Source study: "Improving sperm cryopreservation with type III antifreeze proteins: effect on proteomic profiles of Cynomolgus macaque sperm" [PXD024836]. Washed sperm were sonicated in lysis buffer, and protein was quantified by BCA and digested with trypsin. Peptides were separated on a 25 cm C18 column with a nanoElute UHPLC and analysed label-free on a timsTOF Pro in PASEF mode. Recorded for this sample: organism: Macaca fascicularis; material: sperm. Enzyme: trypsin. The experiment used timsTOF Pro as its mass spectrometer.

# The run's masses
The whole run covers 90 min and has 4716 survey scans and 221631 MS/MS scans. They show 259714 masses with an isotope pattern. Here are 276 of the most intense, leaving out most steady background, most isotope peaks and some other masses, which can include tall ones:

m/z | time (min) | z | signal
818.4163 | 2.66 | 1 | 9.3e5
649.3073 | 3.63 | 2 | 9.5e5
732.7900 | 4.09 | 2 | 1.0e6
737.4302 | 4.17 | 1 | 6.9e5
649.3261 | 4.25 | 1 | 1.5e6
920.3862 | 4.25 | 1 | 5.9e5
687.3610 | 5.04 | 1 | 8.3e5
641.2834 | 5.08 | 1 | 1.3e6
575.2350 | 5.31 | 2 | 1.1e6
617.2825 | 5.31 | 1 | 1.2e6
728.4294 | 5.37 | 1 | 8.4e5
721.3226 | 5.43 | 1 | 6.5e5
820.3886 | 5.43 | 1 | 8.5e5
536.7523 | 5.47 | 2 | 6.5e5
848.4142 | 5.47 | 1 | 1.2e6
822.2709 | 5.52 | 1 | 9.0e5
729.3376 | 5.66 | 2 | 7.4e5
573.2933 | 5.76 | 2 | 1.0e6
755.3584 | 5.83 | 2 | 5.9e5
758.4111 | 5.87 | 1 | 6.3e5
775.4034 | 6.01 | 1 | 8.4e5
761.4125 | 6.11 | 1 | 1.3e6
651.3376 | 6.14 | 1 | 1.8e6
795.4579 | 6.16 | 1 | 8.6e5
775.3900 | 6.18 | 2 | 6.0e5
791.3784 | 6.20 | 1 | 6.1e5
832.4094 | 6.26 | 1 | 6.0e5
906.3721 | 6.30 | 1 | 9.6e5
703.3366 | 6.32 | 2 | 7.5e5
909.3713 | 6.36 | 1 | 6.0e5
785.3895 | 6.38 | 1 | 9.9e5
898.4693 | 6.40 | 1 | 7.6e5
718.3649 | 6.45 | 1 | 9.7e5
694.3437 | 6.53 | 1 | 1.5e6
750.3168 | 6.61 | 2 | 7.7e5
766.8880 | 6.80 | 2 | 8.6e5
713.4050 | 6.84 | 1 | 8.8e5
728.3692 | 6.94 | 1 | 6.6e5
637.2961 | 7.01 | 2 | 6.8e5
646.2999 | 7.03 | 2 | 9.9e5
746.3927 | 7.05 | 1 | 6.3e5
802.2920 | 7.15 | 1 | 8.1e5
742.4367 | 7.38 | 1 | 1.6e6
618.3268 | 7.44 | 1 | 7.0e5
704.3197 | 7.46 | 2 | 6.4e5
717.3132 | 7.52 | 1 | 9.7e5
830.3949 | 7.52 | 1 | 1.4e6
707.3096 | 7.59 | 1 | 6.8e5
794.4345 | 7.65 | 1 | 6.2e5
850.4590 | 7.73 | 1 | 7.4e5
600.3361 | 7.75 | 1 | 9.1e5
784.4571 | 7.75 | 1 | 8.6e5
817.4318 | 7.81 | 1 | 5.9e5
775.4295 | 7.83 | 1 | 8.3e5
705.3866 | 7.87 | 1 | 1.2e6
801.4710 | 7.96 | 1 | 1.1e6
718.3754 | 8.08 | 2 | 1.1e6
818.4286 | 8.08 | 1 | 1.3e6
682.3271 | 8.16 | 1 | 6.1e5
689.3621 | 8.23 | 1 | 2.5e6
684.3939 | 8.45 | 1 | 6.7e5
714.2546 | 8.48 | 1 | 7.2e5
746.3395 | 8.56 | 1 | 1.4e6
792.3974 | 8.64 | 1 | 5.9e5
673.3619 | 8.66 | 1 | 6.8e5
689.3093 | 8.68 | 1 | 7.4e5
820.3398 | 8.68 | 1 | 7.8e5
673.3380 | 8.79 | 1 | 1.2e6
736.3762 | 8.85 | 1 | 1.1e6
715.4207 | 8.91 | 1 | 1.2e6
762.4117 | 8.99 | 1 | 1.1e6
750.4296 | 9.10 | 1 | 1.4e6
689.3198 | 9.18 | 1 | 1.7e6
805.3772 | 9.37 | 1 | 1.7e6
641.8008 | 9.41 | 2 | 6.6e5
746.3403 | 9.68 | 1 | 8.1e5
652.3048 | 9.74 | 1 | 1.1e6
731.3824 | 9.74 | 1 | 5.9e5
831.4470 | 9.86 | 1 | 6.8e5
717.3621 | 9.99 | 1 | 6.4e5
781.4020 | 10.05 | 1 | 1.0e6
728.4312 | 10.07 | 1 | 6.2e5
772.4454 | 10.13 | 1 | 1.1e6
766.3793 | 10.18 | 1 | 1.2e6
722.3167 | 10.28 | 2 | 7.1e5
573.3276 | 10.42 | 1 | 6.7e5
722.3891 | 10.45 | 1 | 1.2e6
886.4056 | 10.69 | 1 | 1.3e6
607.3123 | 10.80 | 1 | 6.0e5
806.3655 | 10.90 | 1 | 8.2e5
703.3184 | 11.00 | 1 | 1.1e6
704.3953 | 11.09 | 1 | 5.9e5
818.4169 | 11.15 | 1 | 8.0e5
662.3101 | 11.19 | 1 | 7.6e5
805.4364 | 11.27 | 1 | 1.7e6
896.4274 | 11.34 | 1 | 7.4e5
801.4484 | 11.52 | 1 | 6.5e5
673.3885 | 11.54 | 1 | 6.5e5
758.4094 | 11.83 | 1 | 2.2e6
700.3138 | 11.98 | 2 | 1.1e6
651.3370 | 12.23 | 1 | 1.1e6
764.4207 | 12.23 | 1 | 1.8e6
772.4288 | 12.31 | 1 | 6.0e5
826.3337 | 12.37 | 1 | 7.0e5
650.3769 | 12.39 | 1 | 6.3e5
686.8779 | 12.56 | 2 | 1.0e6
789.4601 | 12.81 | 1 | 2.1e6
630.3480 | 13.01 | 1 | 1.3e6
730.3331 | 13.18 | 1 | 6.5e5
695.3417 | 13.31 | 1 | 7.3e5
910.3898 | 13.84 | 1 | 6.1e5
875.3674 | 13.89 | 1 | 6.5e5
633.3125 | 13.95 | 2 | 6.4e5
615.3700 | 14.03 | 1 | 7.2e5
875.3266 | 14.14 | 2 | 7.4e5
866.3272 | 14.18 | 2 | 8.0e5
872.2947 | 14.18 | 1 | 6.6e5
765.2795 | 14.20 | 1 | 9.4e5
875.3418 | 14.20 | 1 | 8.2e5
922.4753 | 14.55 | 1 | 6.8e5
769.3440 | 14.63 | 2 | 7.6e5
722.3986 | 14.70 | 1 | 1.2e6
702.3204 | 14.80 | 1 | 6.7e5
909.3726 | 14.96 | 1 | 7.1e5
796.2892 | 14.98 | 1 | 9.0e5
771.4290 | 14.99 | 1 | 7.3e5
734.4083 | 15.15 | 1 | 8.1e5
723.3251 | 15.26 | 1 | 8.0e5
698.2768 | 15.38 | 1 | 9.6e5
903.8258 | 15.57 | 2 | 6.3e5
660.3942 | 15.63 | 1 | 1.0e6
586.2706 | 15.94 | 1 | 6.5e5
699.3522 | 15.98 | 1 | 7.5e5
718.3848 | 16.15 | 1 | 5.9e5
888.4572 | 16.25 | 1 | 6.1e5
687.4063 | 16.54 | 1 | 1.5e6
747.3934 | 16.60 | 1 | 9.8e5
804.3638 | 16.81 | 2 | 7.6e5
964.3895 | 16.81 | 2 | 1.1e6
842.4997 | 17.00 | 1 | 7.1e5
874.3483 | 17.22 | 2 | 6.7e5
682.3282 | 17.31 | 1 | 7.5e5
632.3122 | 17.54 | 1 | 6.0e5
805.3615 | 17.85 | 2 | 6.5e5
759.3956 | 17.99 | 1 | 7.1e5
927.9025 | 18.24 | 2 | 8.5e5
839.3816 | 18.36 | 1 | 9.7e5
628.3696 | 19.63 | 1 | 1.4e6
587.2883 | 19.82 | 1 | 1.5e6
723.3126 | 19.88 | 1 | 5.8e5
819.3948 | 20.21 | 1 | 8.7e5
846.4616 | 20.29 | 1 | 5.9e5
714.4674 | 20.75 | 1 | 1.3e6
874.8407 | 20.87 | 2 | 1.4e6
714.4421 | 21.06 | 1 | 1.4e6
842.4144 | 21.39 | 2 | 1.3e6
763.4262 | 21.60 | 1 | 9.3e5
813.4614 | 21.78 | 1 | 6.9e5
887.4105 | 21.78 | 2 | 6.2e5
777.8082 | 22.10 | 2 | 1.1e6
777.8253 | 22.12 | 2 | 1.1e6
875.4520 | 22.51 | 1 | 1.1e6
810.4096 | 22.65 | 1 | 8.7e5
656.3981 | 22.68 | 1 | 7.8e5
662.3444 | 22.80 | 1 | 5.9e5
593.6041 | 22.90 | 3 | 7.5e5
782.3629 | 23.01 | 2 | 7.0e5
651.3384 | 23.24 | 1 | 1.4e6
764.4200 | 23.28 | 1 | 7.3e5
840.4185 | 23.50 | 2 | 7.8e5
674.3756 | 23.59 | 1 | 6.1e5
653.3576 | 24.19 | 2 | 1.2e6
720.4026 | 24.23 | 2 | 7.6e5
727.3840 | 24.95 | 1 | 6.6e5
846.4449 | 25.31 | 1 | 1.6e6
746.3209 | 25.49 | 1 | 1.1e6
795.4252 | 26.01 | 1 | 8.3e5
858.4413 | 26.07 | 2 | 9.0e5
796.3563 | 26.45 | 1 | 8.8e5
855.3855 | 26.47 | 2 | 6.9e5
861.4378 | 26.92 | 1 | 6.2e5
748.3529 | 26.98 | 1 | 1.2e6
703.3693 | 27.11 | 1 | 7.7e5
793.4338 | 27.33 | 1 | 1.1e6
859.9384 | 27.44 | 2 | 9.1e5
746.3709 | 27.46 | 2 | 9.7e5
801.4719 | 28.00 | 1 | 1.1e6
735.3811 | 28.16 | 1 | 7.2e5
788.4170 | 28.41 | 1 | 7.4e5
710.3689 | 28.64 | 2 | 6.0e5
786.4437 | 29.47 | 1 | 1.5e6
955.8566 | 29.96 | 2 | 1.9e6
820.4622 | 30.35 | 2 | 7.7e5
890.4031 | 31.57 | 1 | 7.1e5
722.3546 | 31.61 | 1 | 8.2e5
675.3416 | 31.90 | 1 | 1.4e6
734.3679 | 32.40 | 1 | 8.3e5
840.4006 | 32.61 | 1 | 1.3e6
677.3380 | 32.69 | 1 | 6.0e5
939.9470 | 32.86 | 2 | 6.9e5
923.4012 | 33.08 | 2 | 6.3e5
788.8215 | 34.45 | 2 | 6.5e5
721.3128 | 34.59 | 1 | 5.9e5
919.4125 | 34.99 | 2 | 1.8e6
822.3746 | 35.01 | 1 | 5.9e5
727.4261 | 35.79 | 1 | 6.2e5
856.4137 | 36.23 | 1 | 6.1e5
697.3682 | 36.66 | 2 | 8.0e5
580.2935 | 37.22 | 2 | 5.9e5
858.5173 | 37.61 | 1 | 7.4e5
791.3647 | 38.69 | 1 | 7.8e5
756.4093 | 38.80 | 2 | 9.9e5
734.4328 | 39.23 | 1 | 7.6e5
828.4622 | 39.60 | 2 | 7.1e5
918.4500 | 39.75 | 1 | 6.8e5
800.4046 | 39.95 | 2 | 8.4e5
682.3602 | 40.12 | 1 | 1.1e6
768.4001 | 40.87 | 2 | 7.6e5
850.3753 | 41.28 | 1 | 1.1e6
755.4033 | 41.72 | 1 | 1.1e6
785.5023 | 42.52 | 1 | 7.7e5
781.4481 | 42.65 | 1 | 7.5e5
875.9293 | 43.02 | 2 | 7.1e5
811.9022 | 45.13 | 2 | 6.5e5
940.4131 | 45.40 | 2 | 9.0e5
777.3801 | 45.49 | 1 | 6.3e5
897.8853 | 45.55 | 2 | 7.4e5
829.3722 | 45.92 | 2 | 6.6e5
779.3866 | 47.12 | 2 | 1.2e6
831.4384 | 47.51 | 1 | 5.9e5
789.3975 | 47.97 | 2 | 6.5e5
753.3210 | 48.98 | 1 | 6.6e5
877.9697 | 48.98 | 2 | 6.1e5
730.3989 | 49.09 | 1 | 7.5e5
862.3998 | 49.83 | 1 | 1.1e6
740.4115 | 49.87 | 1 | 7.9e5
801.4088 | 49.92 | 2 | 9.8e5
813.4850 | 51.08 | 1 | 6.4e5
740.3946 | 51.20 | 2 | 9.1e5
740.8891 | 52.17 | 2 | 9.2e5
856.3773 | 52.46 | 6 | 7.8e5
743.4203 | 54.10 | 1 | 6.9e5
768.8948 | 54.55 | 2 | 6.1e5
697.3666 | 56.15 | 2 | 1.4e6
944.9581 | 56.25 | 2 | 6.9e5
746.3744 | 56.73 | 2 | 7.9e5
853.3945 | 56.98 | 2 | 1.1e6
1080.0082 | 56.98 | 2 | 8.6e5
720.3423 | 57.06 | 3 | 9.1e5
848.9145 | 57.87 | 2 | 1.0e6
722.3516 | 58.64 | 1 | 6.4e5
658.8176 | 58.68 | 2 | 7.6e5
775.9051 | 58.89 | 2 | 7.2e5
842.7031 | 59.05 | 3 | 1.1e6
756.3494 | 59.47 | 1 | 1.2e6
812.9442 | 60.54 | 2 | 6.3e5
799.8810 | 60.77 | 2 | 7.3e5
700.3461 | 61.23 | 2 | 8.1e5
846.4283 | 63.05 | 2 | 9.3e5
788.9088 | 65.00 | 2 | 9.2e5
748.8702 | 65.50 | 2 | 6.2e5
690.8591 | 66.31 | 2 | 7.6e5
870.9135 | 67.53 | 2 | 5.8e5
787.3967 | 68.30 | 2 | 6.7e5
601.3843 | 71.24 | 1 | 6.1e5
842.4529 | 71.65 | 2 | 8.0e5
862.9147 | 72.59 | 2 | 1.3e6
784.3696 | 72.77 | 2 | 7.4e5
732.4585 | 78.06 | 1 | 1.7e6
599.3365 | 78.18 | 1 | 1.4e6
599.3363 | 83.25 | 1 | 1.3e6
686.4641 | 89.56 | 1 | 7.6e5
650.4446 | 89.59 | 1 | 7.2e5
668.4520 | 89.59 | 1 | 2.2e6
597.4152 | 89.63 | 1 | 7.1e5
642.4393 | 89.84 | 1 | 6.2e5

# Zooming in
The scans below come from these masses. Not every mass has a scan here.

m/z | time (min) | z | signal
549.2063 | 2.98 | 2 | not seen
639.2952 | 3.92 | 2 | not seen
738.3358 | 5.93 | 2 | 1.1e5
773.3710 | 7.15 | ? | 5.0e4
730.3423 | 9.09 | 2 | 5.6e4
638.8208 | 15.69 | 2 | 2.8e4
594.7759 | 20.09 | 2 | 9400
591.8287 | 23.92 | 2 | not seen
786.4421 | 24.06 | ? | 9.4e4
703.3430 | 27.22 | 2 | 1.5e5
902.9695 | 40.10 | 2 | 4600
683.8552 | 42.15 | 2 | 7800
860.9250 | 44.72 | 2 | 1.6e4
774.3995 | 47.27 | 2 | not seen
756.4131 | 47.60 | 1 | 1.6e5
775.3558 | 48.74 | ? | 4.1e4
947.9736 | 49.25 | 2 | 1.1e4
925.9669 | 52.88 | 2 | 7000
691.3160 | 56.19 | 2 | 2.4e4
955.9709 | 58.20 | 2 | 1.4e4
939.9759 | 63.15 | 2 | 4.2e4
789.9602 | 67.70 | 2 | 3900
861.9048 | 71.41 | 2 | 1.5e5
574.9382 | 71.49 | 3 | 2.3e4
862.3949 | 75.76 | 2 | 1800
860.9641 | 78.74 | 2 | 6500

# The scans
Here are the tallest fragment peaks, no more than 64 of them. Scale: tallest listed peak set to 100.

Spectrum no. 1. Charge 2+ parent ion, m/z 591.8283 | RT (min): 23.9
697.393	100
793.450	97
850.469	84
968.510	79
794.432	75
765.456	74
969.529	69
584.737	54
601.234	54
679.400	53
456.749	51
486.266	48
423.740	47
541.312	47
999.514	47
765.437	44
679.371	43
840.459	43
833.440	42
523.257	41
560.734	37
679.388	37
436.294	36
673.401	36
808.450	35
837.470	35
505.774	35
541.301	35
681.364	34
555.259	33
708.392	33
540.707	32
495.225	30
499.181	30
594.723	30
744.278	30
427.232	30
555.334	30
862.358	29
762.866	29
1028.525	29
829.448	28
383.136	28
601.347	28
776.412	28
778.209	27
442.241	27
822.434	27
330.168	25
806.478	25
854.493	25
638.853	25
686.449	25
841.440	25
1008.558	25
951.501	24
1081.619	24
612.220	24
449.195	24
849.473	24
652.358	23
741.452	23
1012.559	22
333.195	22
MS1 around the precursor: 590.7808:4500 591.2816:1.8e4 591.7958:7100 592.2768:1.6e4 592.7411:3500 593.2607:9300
Leading candidate: TLDRPPIGWK
Conf.: 0.95
Labelled peaks:
- 333.20: y2
- 697.39: y6
- 1081.62: y9
- 541.31: y9++
- 330.17: b3
- 486.27: b4
- 793.45: b7
- 850.47: b8
- 951.50: y8-NH3
- 833.44: b8-NH3
- 765.46: a7

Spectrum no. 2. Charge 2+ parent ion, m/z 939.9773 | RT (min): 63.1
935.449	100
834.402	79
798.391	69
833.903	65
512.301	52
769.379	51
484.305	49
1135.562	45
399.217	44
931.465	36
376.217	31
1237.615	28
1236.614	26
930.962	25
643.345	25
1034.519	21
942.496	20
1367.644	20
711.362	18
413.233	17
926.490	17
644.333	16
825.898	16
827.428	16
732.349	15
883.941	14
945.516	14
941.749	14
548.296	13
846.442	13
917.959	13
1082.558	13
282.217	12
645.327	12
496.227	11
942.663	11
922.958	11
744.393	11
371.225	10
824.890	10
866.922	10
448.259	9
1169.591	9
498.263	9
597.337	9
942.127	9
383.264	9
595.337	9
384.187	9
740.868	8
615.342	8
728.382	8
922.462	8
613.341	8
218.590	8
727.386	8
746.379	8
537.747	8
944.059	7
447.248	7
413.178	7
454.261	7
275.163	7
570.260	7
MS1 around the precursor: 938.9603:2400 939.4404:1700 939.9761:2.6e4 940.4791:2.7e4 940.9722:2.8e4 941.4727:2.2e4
Leading candidate: IVEGLMTTVHSYTATQK
Conf.: 0.99
Labelled peaks:
- 376.22: y3
- 447.25: y4
- 548.30: y5
- 711.36: y6
- 798.39: y7
- 935.45: y8
- 1034.52: y9
- 1135.56: y10
- 1236.61: y11
- 1367.64: y12
- 740.87: y13++
- 769.38: y14++
- 833.90: y15++
- 399.22: b4
- 512.30: b5
- 643.35: b6
- 744.39: b7
- 866.92: b16++
- 732.35: y13-NH3++
- 824.89: y15-H2O++
- 827.43: b8-H2O
- 926.49: b9-H2O
- 371.23: a4
- 484.31: a5
- 930.96: precursor-H2O++
- 931.47: precursor-NH3++
- 834.40: y15++ isotope
- 1237.62: y11 isotope

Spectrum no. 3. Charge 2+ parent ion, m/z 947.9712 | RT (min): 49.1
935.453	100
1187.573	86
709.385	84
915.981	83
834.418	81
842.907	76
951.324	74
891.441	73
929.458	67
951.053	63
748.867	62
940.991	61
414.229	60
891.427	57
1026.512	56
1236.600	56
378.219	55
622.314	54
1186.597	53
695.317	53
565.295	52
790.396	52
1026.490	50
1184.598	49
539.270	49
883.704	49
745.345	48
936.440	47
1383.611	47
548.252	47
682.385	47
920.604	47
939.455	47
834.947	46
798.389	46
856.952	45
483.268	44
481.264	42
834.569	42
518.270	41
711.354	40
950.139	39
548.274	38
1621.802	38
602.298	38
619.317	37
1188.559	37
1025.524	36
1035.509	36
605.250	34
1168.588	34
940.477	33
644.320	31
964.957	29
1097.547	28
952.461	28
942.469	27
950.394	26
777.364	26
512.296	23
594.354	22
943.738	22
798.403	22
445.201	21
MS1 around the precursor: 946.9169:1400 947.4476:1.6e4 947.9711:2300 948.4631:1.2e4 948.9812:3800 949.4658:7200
Compared with scan 2, the neutral mass is about 15.99 Da heavier. The peaks in common include that scan's b5, y6, y7, y8 and y11. Shifted by that mass, divided by the ion's charge: that scan's y13++ to 748.87.
Leading candidate: IVEGLM[+15.9949]TTVHSYTATQK
Conf.: 0.70
Labelled peaks:
- 711.35: y6
- 798.40: y7
- 935.45: y8
- 1236.60: y11
- 748.87: y13++
- 891.44: y16++
- 512.30: b5
- 1097.55: b10
- 1184.60: b11
- 915.98: precursor-CH4SO++
- 939.46: precursor-NH3++

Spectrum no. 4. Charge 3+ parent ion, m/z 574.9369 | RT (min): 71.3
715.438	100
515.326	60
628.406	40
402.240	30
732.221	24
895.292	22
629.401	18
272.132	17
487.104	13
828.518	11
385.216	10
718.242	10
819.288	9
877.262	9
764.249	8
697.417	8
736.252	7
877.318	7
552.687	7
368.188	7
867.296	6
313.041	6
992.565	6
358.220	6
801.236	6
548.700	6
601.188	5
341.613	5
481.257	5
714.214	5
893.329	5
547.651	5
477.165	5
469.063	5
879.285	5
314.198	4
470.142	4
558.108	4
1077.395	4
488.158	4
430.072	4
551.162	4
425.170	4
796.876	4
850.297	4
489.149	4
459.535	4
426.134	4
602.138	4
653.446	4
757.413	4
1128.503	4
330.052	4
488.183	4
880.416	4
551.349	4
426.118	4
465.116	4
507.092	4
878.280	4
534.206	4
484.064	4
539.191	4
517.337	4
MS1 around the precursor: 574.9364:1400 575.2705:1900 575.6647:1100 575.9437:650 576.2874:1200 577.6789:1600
Leading candidate: M[+15.9949]PC[+57.0215]T[-18.0106]EDYLSLILNR
Conf.: 0.60
Also possible: M[+15.9949]PC[+57.0215]TED[-18.0106]YLSLILNR, 0.15; M[+15.9949]PC[+57.0215]TE[-18.0106]DYLSLILNR, 0.10
Labelled peaks for the first candidate:
- 402.24: y3
- 515.33: y4
- 628.41: y5
- 715.44: y6
- 358.22: y6++
- 828.52: y7
- 488.16: b4
- 732.22: b6
- 895.29: b7
- 272.13: y2-NH3
- 385.22: y3-NH3
- 697.42: y6-H2O
- 470.14: b4-H2O
- 714.21: b6-H2O
- 877.26: b7-H2O
- 1077.40: b9-H2O
- 867.30: a7

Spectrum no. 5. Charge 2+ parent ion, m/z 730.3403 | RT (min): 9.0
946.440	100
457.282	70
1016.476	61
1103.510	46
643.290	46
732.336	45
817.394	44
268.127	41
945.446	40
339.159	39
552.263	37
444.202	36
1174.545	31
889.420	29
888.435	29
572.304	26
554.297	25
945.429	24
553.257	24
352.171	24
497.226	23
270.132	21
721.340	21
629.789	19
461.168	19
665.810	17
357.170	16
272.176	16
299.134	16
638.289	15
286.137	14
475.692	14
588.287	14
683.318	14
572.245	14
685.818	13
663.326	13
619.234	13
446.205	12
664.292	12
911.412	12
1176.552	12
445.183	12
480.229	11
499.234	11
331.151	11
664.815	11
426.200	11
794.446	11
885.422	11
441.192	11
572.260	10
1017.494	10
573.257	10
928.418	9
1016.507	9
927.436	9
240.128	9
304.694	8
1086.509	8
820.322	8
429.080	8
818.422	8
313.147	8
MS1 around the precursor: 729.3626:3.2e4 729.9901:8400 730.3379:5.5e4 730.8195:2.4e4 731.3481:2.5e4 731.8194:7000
Leading candidate: [+42.0106]-AATASAGAGGMDGKPR
Conf.: 0.99
Labelled peaks:
- 272.18: y2
- 457.28: y4
- 572.30: y5
- 817.39: y8
- 888.44: y9
- 945.45: y10
- 1016.51: y11
- 1103.51: y12
- 552.26: y12++
- 1174.55: y13
- 286.14: b3
- 357.17: b4
- 444.20: b5
- 572.26: b7
- 643.29: b15++
- 554.30: y5-H2O
- 927.44: y10-H2O
- 928.42: y10-NH3
- 1086.51: y12-NH3
- 629.79: y14-NH3++
- 664.82: y15-H2O++
- 268.13: b3-H2O
- 339.16: b4-H2O
- 426.20: b5-H2O
- 497.23: b6-H2O
- 721.34: precursor-H2O++

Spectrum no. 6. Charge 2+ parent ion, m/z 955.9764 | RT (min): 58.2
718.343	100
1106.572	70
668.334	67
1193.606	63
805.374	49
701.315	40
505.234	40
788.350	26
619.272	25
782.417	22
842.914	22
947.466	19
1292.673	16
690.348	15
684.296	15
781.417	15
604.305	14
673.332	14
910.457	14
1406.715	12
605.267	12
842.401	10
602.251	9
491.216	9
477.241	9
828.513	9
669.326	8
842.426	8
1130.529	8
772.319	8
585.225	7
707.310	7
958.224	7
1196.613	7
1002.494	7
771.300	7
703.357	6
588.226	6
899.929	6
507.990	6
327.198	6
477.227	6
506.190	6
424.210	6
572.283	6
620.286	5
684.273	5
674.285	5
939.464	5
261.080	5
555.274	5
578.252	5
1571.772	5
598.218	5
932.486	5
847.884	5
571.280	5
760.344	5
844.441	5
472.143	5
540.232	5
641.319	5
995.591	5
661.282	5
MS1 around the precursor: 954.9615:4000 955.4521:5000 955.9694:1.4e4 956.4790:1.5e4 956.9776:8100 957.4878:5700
Leading candidate: INNYNVSPVELPFGGYK
Conf.: 0.99
Labelled peaks:
- 424.21: y4
- 571.28: y5
- 668.33: y6
- 781.42: y7
- 910.46: y8
- 1106.57: y10
- 1193.61: y11
- 1292.67: y12
- 1406.72: y13
- 505.23: b4
- 619.27: b5
- 718.34: b6
- 805.37: b7
- 1130.53: b10
- 602.25: b5-NH3
- 701.32: b6-NH3
- 788.35: b7-NH3
- 477.24: a4
- 690.35: a6
- 947.47: precursor-NH3++
- 491.22: NYNV internal
- 506.19: NNYN internal

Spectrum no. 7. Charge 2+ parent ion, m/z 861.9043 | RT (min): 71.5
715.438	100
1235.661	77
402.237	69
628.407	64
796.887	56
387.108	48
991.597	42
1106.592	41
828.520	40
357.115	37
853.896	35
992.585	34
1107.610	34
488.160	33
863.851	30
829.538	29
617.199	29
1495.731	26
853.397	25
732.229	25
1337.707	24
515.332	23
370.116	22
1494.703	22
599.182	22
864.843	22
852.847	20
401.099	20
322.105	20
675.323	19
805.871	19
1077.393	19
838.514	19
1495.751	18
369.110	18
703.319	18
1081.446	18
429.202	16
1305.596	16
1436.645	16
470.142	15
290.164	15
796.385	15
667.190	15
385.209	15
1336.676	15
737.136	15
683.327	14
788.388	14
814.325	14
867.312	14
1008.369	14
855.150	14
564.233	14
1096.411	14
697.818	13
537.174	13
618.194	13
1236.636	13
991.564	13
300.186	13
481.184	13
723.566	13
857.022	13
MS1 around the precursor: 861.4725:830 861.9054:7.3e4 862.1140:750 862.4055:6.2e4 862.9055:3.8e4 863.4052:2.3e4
Leading candidate: M[+15.9949]PC[+57.0215]T[-18.0106]EDYLSLILNR
Conf.: 0.70
Labelled peaks:
- 402.24: y3
- 515.33: y4
- 628.41: y5
- 715.44: y6
- 828.52: y7
- 991.60: y8
- 1106.59: y9
- 1235.66: y10
- 788.39: y13++
- 488.16: b4
- 617.20: b5
- 732.23: b6
- 1008.37: b8
- 385.21: y3-NH3
- 387.11: b3-H2O
- 470.14: b4-H2O
- 599.18: b5-H2O
- 1077.39: b9-H2O
- 853.40: precursor-NH3++
- 853.90: precursor-NH3++ isotope

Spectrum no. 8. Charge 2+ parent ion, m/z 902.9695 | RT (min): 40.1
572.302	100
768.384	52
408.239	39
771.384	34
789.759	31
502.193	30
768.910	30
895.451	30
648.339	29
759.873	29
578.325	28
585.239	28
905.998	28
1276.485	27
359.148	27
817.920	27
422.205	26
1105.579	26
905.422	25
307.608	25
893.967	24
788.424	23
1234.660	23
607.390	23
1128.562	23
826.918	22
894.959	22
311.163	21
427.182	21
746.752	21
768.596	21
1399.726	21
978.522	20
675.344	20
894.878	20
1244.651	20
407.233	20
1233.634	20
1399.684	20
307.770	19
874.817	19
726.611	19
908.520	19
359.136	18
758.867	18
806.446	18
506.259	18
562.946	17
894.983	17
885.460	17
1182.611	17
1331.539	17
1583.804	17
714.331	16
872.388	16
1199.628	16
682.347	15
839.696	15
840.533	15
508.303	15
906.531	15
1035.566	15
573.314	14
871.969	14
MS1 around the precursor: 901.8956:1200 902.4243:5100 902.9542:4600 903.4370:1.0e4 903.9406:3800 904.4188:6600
Leading candidate: AVVHAQSLVEAQPNVDK
Conf.: 0.99
Labelled peaks:
- 572.30: y5
- 771.38: y7
- 1199.63: y11
- 768.38: y14++
- 817.92: y15++
- 407.23: b4
- 806.45: b8
- 1105.58: b11
- 1233.63: b12
- 682.35: y6-H2O
- 1182.61: y11-NH3
- 759.87: y14-NH3++
- 675.34: b7-H2O
- 788.42: b8-H2O
- 893.97: precursor-H2O++

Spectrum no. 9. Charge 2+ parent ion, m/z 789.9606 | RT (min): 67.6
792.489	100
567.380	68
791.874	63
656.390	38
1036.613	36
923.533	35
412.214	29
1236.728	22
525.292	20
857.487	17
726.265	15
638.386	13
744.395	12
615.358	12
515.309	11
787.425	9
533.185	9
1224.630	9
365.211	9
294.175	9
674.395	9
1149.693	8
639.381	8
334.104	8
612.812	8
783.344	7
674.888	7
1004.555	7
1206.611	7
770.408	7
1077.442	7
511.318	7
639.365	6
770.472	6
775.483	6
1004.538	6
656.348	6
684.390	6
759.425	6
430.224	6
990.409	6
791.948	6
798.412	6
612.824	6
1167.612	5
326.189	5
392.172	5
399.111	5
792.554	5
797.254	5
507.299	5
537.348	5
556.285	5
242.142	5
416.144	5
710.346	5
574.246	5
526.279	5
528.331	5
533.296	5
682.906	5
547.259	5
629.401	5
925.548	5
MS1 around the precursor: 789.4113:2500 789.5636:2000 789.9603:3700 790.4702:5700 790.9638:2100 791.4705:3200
Leading candidate: TLQSLLMPQPPLLK
Conf.: 0.99
Labelled peaks:
- 567.38: y5
- 792.49: y7
- 923.53: y8
- 1036.61: y9
- 1149.69: y10
- 1236.73: y11
- 430.22: b4
- 656.39: b6
- 787.43: b7
- 412.21: b4-H2O
- 525.29: b5-H2O
- 526.28: b5-NH3
- 638.39: b6-H2O
- 639.37: b6-NH3
- 770.41: b7-NH3

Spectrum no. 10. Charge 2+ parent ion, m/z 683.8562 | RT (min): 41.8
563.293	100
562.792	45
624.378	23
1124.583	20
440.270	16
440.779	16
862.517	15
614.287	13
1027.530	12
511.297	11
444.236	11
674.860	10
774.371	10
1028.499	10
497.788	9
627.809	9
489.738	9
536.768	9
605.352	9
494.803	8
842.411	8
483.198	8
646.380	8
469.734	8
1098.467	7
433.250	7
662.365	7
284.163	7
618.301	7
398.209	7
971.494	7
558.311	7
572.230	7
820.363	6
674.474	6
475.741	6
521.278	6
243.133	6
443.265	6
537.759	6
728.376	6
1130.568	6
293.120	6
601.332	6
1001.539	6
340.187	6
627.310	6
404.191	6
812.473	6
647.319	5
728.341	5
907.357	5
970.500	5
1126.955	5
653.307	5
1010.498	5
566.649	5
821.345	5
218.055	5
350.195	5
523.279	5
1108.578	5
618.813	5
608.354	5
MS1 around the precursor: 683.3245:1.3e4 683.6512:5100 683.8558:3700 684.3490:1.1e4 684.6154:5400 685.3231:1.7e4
Leading candidate: LEPGC[+57.0215]SVLLNHK
Conf.: 0.99
Labelled peaks:
- 398.21: y3
- 511.30: y4
- 624.38: y5
- 970.50: y8
- 1027.53: y9
- 1124.58: y10
- 562.79: y10++
- 627.31: y11++
- 243.13: b2
- 340.19: b3
- 1010.50: y9-NH3
- 618.30: y11-H2O++
- 618.81: y11-NH3++
- 674.86: precursor-H2O++

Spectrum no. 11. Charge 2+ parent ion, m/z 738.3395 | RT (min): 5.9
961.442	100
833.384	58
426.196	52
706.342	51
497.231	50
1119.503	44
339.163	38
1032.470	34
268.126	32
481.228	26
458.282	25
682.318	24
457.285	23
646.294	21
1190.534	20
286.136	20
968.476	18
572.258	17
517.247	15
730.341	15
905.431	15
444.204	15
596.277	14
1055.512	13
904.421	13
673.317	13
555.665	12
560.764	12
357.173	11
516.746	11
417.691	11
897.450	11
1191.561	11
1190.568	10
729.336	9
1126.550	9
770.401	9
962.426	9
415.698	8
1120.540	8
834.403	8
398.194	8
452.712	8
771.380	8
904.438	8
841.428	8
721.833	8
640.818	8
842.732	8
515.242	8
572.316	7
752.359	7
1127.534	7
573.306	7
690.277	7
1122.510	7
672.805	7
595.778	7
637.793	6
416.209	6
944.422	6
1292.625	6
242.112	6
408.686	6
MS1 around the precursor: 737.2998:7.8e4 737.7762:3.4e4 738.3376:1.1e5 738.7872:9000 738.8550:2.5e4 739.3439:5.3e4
Relative to scan 5, this peptide measures about 16.00 Da heavier. The peaks in common include that scan's b3, b4, b5, b7, y4 and y5. Shifted by that mass: that scan's y8 to 833.38, y9 to 904.44, y10 to 961.44, y12 to 1119.50, y13 to 1190.57.
Leading candidate: [+42.0106]-AATASAGAGGM[+15.9949]DGKPR
Conf.: 0.99
Labelled peaks:
- 457.29: y4
- 572.32: y5
- 833.38: y8
- 904.44: y9
- 452.71: y9++
- 961.44: y10
- 481.23: y10++
- 1032.47: y11
- 516.75: y11++
- 1119.50: y12
- 1190.57: y13
- 595.78: y13++
- 646.29: y14++
- 286.14: b3
- 357.17: b4
- 444.20: b5
- 515.24: b6
- 572.26: b7
- 408.69: y8-NH3++
- 897.45: y10-CH4SO
- 944.42: y10-NH3
- 968.48: y11-CH4SO
- 1055.51: y12-CH4SO
- 1126.55: y13-CH4SO
- 637.79: y14-NH3++
- 672.81: y15-H2O++
- 673.32: y15-NH3++
- 268.13: b3-H2O
- 339.16: b4-H2O
- 426.20: b5-H2O
- 497.23: b6-H2O
- 682.32: b9-H2O
- 416.21: a5
- 706.34: precursor-CH4SO++
- 729.34: precursor-H2O++
- 1191.56: y13 isotope

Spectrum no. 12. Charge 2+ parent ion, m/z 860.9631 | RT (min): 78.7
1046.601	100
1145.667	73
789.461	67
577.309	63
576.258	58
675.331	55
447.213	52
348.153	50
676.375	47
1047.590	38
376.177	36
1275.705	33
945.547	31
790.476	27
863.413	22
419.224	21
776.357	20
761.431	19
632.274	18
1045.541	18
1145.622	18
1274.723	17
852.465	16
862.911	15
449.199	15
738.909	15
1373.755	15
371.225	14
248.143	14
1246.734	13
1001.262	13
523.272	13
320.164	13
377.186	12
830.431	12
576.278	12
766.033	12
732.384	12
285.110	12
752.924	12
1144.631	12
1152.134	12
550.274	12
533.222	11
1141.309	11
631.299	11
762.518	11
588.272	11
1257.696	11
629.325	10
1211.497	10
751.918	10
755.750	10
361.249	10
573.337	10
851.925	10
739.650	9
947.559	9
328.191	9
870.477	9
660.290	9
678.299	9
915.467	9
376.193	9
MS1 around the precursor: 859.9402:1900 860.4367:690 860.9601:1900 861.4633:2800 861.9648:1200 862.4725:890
Leading candidate: no confident match

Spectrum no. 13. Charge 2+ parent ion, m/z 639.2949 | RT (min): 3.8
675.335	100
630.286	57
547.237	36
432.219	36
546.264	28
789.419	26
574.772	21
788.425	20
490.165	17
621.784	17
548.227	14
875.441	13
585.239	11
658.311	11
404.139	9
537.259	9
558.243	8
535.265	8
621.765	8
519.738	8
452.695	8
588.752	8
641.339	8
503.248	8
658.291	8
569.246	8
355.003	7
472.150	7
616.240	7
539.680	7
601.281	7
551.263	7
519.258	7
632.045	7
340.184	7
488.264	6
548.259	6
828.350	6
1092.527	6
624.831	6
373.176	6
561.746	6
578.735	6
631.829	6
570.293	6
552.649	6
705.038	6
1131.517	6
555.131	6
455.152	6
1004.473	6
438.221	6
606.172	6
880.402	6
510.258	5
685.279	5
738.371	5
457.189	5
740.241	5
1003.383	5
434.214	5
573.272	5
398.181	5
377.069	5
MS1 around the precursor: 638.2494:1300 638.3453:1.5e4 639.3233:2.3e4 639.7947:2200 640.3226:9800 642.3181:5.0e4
Leading candidate: EGSESIKDQER
Conf.: 0.99
Labelled peaks:
- 432.22: y3
- 547.24: y4
- 675.34: y5
- 788.43: y6
- 875.44: y7
- 438.22: y7++
- 1004.47: y8
- 546.26: y9++
- 574.77: y10++
- 490.17: b5
- 658.31: y5-NH3
- 537.26: y9-H2O++
- 1131.52: y10-NH3
- 585.24: b6-H2O
- 828.35: b8-H2O
- 630.29: precursor-H2O++

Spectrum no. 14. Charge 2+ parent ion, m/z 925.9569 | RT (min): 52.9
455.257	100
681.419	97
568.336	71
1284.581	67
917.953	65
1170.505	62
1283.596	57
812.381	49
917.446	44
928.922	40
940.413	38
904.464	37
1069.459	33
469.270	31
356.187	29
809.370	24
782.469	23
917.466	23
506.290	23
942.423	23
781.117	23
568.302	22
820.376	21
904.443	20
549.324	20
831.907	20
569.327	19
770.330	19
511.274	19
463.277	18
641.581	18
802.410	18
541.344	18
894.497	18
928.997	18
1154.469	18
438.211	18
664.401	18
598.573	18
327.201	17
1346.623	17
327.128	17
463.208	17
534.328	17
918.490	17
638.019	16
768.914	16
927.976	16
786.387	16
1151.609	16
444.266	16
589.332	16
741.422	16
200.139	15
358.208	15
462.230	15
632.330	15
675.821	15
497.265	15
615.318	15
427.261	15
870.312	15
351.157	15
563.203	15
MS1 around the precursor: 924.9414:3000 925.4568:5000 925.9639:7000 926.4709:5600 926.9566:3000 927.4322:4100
Leading candidate: VINQILTEMDGMSTK[+43.0058]K
Conf.: 0.60
Also possible: VINQILTEMDGMSTKK[+43.0058], 0.25
Labelled peaks for the first candidate:
- 506.29: y4
- 809.37: y7
- 940.41: y8
- 1069.46: y9
- 1170.51: y10
- 1283.60: y11
- 327.20: b3
- 455.26: b4
- 568.34: b5
- 681.42: b6
- 782.47: b7
- 664.40: b6-NH3
- 894.50: b8-NH3
- 427.26: a4
- 917.47: precursor-NH3++
- 356.19: INQ internal
- 469.27: INQI internal

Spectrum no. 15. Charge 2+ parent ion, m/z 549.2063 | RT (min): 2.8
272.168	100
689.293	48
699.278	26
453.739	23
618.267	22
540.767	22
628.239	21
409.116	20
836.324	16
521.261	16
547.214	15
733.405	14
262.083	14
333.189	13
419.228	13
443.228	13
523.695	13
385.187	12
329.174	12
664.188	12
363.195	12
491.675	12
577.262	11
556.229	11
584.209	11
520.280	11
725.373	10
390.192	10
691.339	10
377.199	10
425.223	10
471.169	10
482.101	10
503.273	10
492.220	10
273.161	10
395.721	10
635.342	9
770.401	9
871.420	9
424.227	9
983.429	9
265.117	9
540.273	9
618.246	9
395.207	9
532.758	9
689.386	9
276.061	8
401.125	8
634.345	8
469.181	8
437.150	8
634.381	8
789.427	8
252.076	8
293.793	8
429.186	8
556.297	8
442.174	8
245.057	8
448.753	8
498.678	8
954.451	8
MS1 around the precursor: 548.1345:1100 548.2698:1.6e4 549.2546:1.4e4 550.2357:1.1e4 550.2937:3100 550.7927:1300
Leading candidate: NM[+15.9949]M[+15.9949]AAC[+57.0215]DPR
Conf.: 0.60
Labelled peaks:
- 272.17: y2
- 547.21: y4
- 689.29: y6
- 836.32: y7
- 262.08: b2
- 409.12: b3
- 245.06: b2-NH3

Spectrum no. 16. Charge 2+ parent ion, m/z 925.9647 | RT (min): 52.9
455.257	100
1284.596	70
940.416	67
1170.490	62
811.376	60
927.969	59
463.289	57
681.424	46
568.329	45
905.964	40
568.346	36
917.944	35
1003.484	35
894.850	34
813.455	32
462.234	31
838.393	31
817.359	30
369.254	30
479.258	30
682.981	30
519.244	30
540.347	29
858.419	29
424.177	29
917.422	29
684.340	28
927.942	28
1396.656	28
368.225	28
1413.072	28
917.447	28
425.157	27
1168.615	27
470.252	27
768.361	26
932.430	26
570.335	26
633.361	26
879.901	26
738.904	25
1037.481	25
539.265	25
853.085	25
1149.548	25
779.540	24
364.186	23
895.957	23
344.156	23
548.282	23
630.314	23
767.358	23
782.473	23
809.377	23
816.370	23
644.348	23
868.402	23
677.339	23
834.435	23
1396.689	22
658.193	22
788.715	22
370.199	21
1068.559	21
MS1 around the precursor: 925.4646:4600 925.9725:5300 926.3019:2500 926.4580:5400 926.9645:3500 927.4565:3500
Leading candidate: VINQILTEMDGMSTKK[+43.0058]
Conf.: 0.20
Also possible: VINQILTEMDGMSTK[+43.0058]K, 0.15
Labelled peaks for the first candidate:
- 809.38: y7
- 940.42: y8
- 1396.66: y12
- 455.26: b4
- 568.35: b5
- 681.42: b6
- 782.47: b7
- 811.38: y14-NH3++
- 540.35: a5
- 917.45: precursor-NH3++
- 917.94: precursor-NH3++ isotope

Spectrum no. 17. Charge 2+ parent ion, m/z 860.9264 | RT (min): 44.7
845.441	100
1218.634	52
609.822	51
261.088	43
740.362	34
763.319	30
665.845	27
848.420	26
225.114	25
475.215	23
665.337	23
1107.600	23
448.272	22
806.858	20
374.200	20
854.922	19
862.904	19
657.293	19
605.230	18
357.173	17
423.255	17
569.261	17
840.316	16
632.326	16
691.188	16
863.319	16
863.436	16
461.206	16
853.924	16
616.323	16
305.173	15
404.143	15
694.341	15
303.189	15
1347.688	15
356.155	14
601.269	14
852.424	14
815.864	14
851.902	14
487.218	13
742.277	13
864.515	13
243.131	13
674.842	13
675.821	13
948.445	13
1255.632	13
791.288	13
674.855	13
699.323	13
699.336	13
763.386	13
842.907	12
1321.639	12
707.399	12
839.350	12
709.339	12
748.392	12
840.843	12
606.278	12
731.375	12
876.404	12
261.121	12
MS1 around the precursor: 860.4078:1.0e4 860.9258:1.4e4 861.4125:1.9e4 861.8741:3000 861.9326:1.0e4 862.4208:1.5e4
Leading candidate: ELMEPYIPHYTSLK
Conf.: 0.99
Labelled peaks:
- 448.27: y4
- 748.39: y6
- 845.44: y7
- 1218.63: y10
- 609.82: y10++
- 1347.69: y11
- 243.13: b2
- 763.32: b6
- 876.40: b7
- 665.34: y11-H2O++
- 356.16: b3-H2O
- 374.20: PYI internal
- 699.34: PHYTSL internal

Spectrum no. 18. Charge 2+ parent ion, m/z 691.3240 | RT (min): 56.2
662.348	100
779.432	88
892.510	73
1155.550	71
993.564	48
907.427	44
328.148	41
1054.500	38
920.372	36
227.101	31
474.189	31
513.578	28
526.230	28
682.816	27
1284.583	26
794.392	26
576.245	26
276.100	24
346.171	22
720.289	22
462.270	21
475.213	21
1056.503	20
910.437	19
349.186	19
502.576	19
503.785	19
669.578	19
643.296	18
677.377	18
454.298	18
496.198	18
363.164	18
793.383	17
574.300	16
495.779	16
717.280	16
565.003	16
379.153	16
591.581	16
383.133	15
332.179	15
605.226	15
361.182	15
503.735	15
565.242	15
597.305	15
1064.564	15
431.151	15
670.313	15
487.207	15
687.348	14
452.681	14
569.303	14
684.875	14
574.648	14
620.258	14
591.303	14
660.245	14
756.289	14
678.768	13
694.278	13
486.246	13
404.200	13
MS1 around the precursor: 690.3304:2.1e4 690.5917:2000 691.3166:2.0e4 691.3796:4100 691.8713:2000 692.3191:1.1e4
Leading candidate: PETFNMAEIMAK
Conf.: 0.99
Labelled peaks:
- 349.19: y3
- 462.27: y4
- 591.30: y5
- 662.35: y6
- 793.38: y7
- 907.43: y8
- 1054.50: y9
- 1155.55: y10
- 1284.58: y11
- 227.10: b2
- 328.15: b3
- 475.21: b4
- 720.29: b6
- 920.37: b8
- 682.82: precursor-NH3++
- 363.16: TFN internal

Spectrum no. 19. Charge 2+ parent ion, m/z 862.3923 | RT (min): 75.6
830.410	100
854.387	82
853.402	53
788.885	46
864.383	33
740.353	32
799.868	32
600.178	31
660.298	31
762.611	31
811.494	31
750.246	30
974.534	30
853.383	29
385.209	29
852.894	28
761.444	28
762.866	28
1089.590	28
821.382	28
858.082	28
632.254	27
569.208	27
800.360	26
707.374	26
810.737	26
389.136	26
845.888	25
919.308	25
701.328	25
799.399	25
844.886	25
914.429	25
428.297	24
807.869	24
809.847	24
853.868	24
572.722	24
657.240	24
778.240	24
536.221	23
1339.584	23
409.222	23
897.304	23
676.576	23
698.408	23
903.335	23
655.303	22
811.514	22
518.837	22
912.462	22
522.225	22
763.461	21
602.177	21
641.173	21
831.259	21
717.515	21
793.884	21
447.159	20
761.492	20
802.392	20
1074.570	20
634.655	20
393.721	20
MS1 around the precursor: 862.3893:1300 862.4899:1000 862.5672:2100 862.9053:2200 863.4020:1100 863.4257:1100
Leading candidate: M[+15.9949]PC[+57.0215]TEDYLSLILN[-17.0265]R
Conf.: 0.35
Labelled peaks:
- 698.41: y6
- 811.49: y7
- 1089.59: y9
- 740.35: y12++
- 788.89: y13++
- 750.25: b6
- 1339.58: b11
- 853.40: precursor-H2O++

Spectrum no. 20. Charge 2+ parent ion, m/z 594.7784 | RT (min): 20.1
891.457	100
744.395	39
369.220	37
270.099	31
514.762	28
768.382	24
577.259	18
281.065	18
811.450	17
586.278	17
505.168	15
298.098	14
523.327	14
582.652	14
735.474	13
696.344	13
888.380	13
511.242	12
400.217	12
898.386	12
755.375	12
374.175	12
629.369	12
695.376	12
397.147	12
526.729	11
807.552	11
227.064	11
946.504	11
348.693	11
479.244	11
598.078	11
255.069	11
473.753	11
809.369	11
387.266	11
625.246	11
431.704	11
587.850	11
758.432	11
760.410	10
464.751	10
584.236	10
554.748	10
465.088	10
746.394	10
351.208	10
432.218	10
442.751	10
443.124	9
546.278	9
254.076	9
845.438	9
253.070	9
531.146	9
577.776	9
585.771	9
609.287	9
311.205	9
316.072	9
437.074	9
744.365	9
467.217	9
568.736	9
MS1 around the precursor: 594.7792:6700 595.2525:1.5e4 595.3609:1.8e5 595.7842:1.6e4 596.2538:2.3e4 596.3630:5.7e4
Leading candidate: C[+57.0215]HFDNQLVR
Conf.: 0.99
Labelled peaks:
- 387.27: y3
- 629.37: y5
- 744.40: y6
- 891.46: y7
- 514.76: y8++
- 298.10: b2
- 270.10: a2
- 585.77: precursor-H2O++
- 586.28: precursor-NH3++

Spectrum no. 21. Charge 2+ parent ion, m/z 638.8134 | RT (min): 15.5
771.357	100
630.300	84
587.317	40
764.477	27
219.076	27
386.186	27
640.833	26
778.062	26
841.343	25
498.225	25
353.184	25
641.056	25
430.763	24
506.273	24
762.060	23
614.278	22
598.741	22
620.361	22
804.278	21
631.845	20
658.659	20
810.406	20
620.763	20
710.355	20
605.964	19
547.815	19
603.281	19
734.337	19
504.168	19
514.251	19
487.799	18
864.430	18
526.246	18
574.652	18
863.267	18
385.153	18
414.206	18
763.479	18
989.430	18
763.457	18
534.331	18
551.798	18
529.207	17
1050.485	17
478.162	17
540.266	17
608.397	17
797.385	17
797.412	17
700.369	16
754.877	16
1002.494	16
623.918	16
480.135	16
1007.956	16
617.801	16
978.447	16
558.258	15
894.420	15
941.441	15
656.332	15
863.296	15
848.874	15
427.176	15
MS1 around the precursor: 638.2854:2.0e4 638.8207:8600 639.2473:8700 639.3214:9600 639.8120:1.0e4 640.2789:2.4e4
Leading candidate: RQEELDSMIR
Conf.: 0.90
Labelled peaks:
- 506.27: y4
- 414.21: b3
- 656.33: b5
- 771.36: b6
- 386.19: b6++
- 989.43: b8
- 630.30: precursor-NH3++

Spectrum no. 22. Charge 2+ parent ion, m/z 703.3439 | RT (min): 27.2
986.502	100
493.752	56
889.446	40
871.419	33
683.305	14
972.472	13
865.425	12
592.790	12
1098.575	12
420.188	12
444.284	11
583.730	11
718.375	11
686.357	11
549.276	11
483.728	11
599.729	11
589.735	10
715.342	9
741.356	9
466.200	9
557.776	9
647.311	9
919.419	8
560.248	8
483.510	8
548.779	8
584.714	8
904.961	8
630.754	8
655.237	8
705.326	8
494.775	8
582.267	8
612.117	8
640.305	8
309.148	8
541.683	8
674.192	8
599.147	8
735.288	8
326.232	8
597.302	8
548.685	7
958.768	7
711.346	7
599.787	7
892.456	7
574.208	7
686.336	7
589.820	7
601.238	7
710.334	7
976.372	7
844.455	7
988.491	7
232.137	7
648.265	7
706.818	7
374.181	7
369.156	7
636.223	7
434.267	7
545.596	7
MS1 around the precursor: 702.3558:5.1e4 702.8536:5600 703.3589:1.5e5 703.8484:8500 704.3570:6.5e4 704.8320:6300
Leading candidate: GFSQPPTC[+57.0215]SLVGR
Conf.: 0.99
Labelled peaks:
- 232.14: y2
- 444.28: y4
- 889.45: y8
- 986.50: y9
- 493.75: y9++
- 557.78: y10++
- 420.19: b4
- 715.34: b7
- 871.42: y8-H2O
- 548.78: y10-H2O++
- 549.28: y10-NH3++
- 592.79: y11-NH3++

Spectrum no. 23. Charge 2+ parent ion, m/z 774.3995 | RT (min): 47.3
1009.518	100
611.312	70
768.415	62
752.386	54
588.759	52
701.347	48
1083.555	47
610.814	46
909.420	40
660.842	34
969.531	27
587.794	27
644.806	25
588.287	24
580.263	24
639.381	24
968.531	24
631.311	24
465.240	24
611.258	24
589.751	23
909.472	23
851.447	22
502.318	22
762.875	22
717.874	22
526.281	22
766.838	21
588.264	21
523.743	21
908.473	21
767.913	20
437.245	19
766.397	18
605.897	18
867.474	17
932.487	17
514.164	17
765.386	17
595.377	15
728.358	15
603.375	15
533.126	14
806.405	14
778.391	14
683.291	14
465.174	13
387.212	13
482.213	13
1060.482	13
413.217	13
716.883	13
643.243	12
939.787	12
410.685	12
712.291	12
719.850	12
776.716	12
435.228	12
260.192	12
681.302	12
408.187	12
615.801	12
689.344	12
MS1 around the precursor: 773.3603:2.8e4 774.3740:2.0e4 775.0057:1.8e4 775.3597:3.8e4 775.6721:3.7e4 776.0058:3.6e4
Leading candidate: DLVHDTVEHELIK
Conf.: 0.99
Labelled peaks:
- 260.19: y2
- 502.32: y4
- 639.38: y5
- 768.42: y6
- 968.53: y8
- 1083.56: y9
- 610.81: y10++
- 716.88: y12++
- 465.24: b4
- 580.26: b5
- 909.42: b8
- 523.74: b9++
- 588.26: b10++
- 644.81: b11++
- 701.35: b12++
- 437.25: a4
- 765.39: precursor-H2O++
- 969.53: y8 isotope

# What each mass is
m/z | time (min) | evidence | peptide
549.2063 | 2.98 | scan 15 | NM[+15.9949]M[+15.9949]AAC[+57.0215]DPR (uncertain)
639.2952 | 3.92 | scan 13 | EGSESIKDQER
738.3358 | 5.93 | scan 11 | [+42.0106]-AATASAGAGGM[+15.9949]DGKPR
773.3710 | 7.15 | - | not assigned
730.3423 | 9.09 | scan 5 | [+42.0106]-AATASAGAGGMDGKPR
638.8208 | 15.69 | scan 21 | RQEELDSMIR
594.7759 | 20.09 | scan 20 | C[+57.0215]HFDNQLVR
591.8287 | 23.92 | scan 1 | TLDRPPIGWK
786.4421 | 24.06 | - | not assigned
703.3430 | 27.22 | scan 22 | GFSQPPTC[+57.0215]SLVGR
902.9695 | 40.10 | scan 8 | AVVHAQSLVEAQPNVDK
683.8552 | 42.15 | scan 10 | LEPGC[+57.0215]SVLLNHK
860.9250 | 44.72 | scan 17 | ELMEPYIPHYTSLK
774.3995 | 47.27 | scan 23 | DLVHDTVEHELIK
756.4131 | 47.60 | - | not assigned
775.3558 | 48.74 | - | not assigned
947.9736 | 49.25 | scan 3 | IVEGLM[+15.9949]TTVHSYTATQK (uncertain)
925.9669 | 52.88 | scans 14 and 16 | VINQILTEMDGMSTK[+43.0058]K (site uncertain)
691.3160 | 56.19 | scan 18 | PETFNMAEIMAK
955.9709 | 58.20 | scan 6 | INNYNVSPVELPFGGYK
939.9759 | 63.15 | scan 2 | IVEGLMTTVHSYTATQK
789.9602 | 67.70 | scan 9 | TLQSLLMPQPPLLK
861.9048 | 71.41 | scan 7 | M[+15.9949]PC[+57.0215]T[-18.0106]EDYLSLILNR (uncertain)
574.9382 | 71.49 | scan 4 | M[+15.9949]PC[+57.0215]T[-18.0106]EDYLSLILNR (site uncertain)
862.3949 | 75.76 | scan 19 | M[+15.9949]PC[+57.0215]TEDYLSLILN[-17.0265]R (only a guess)
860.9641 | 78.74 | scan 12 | not assigned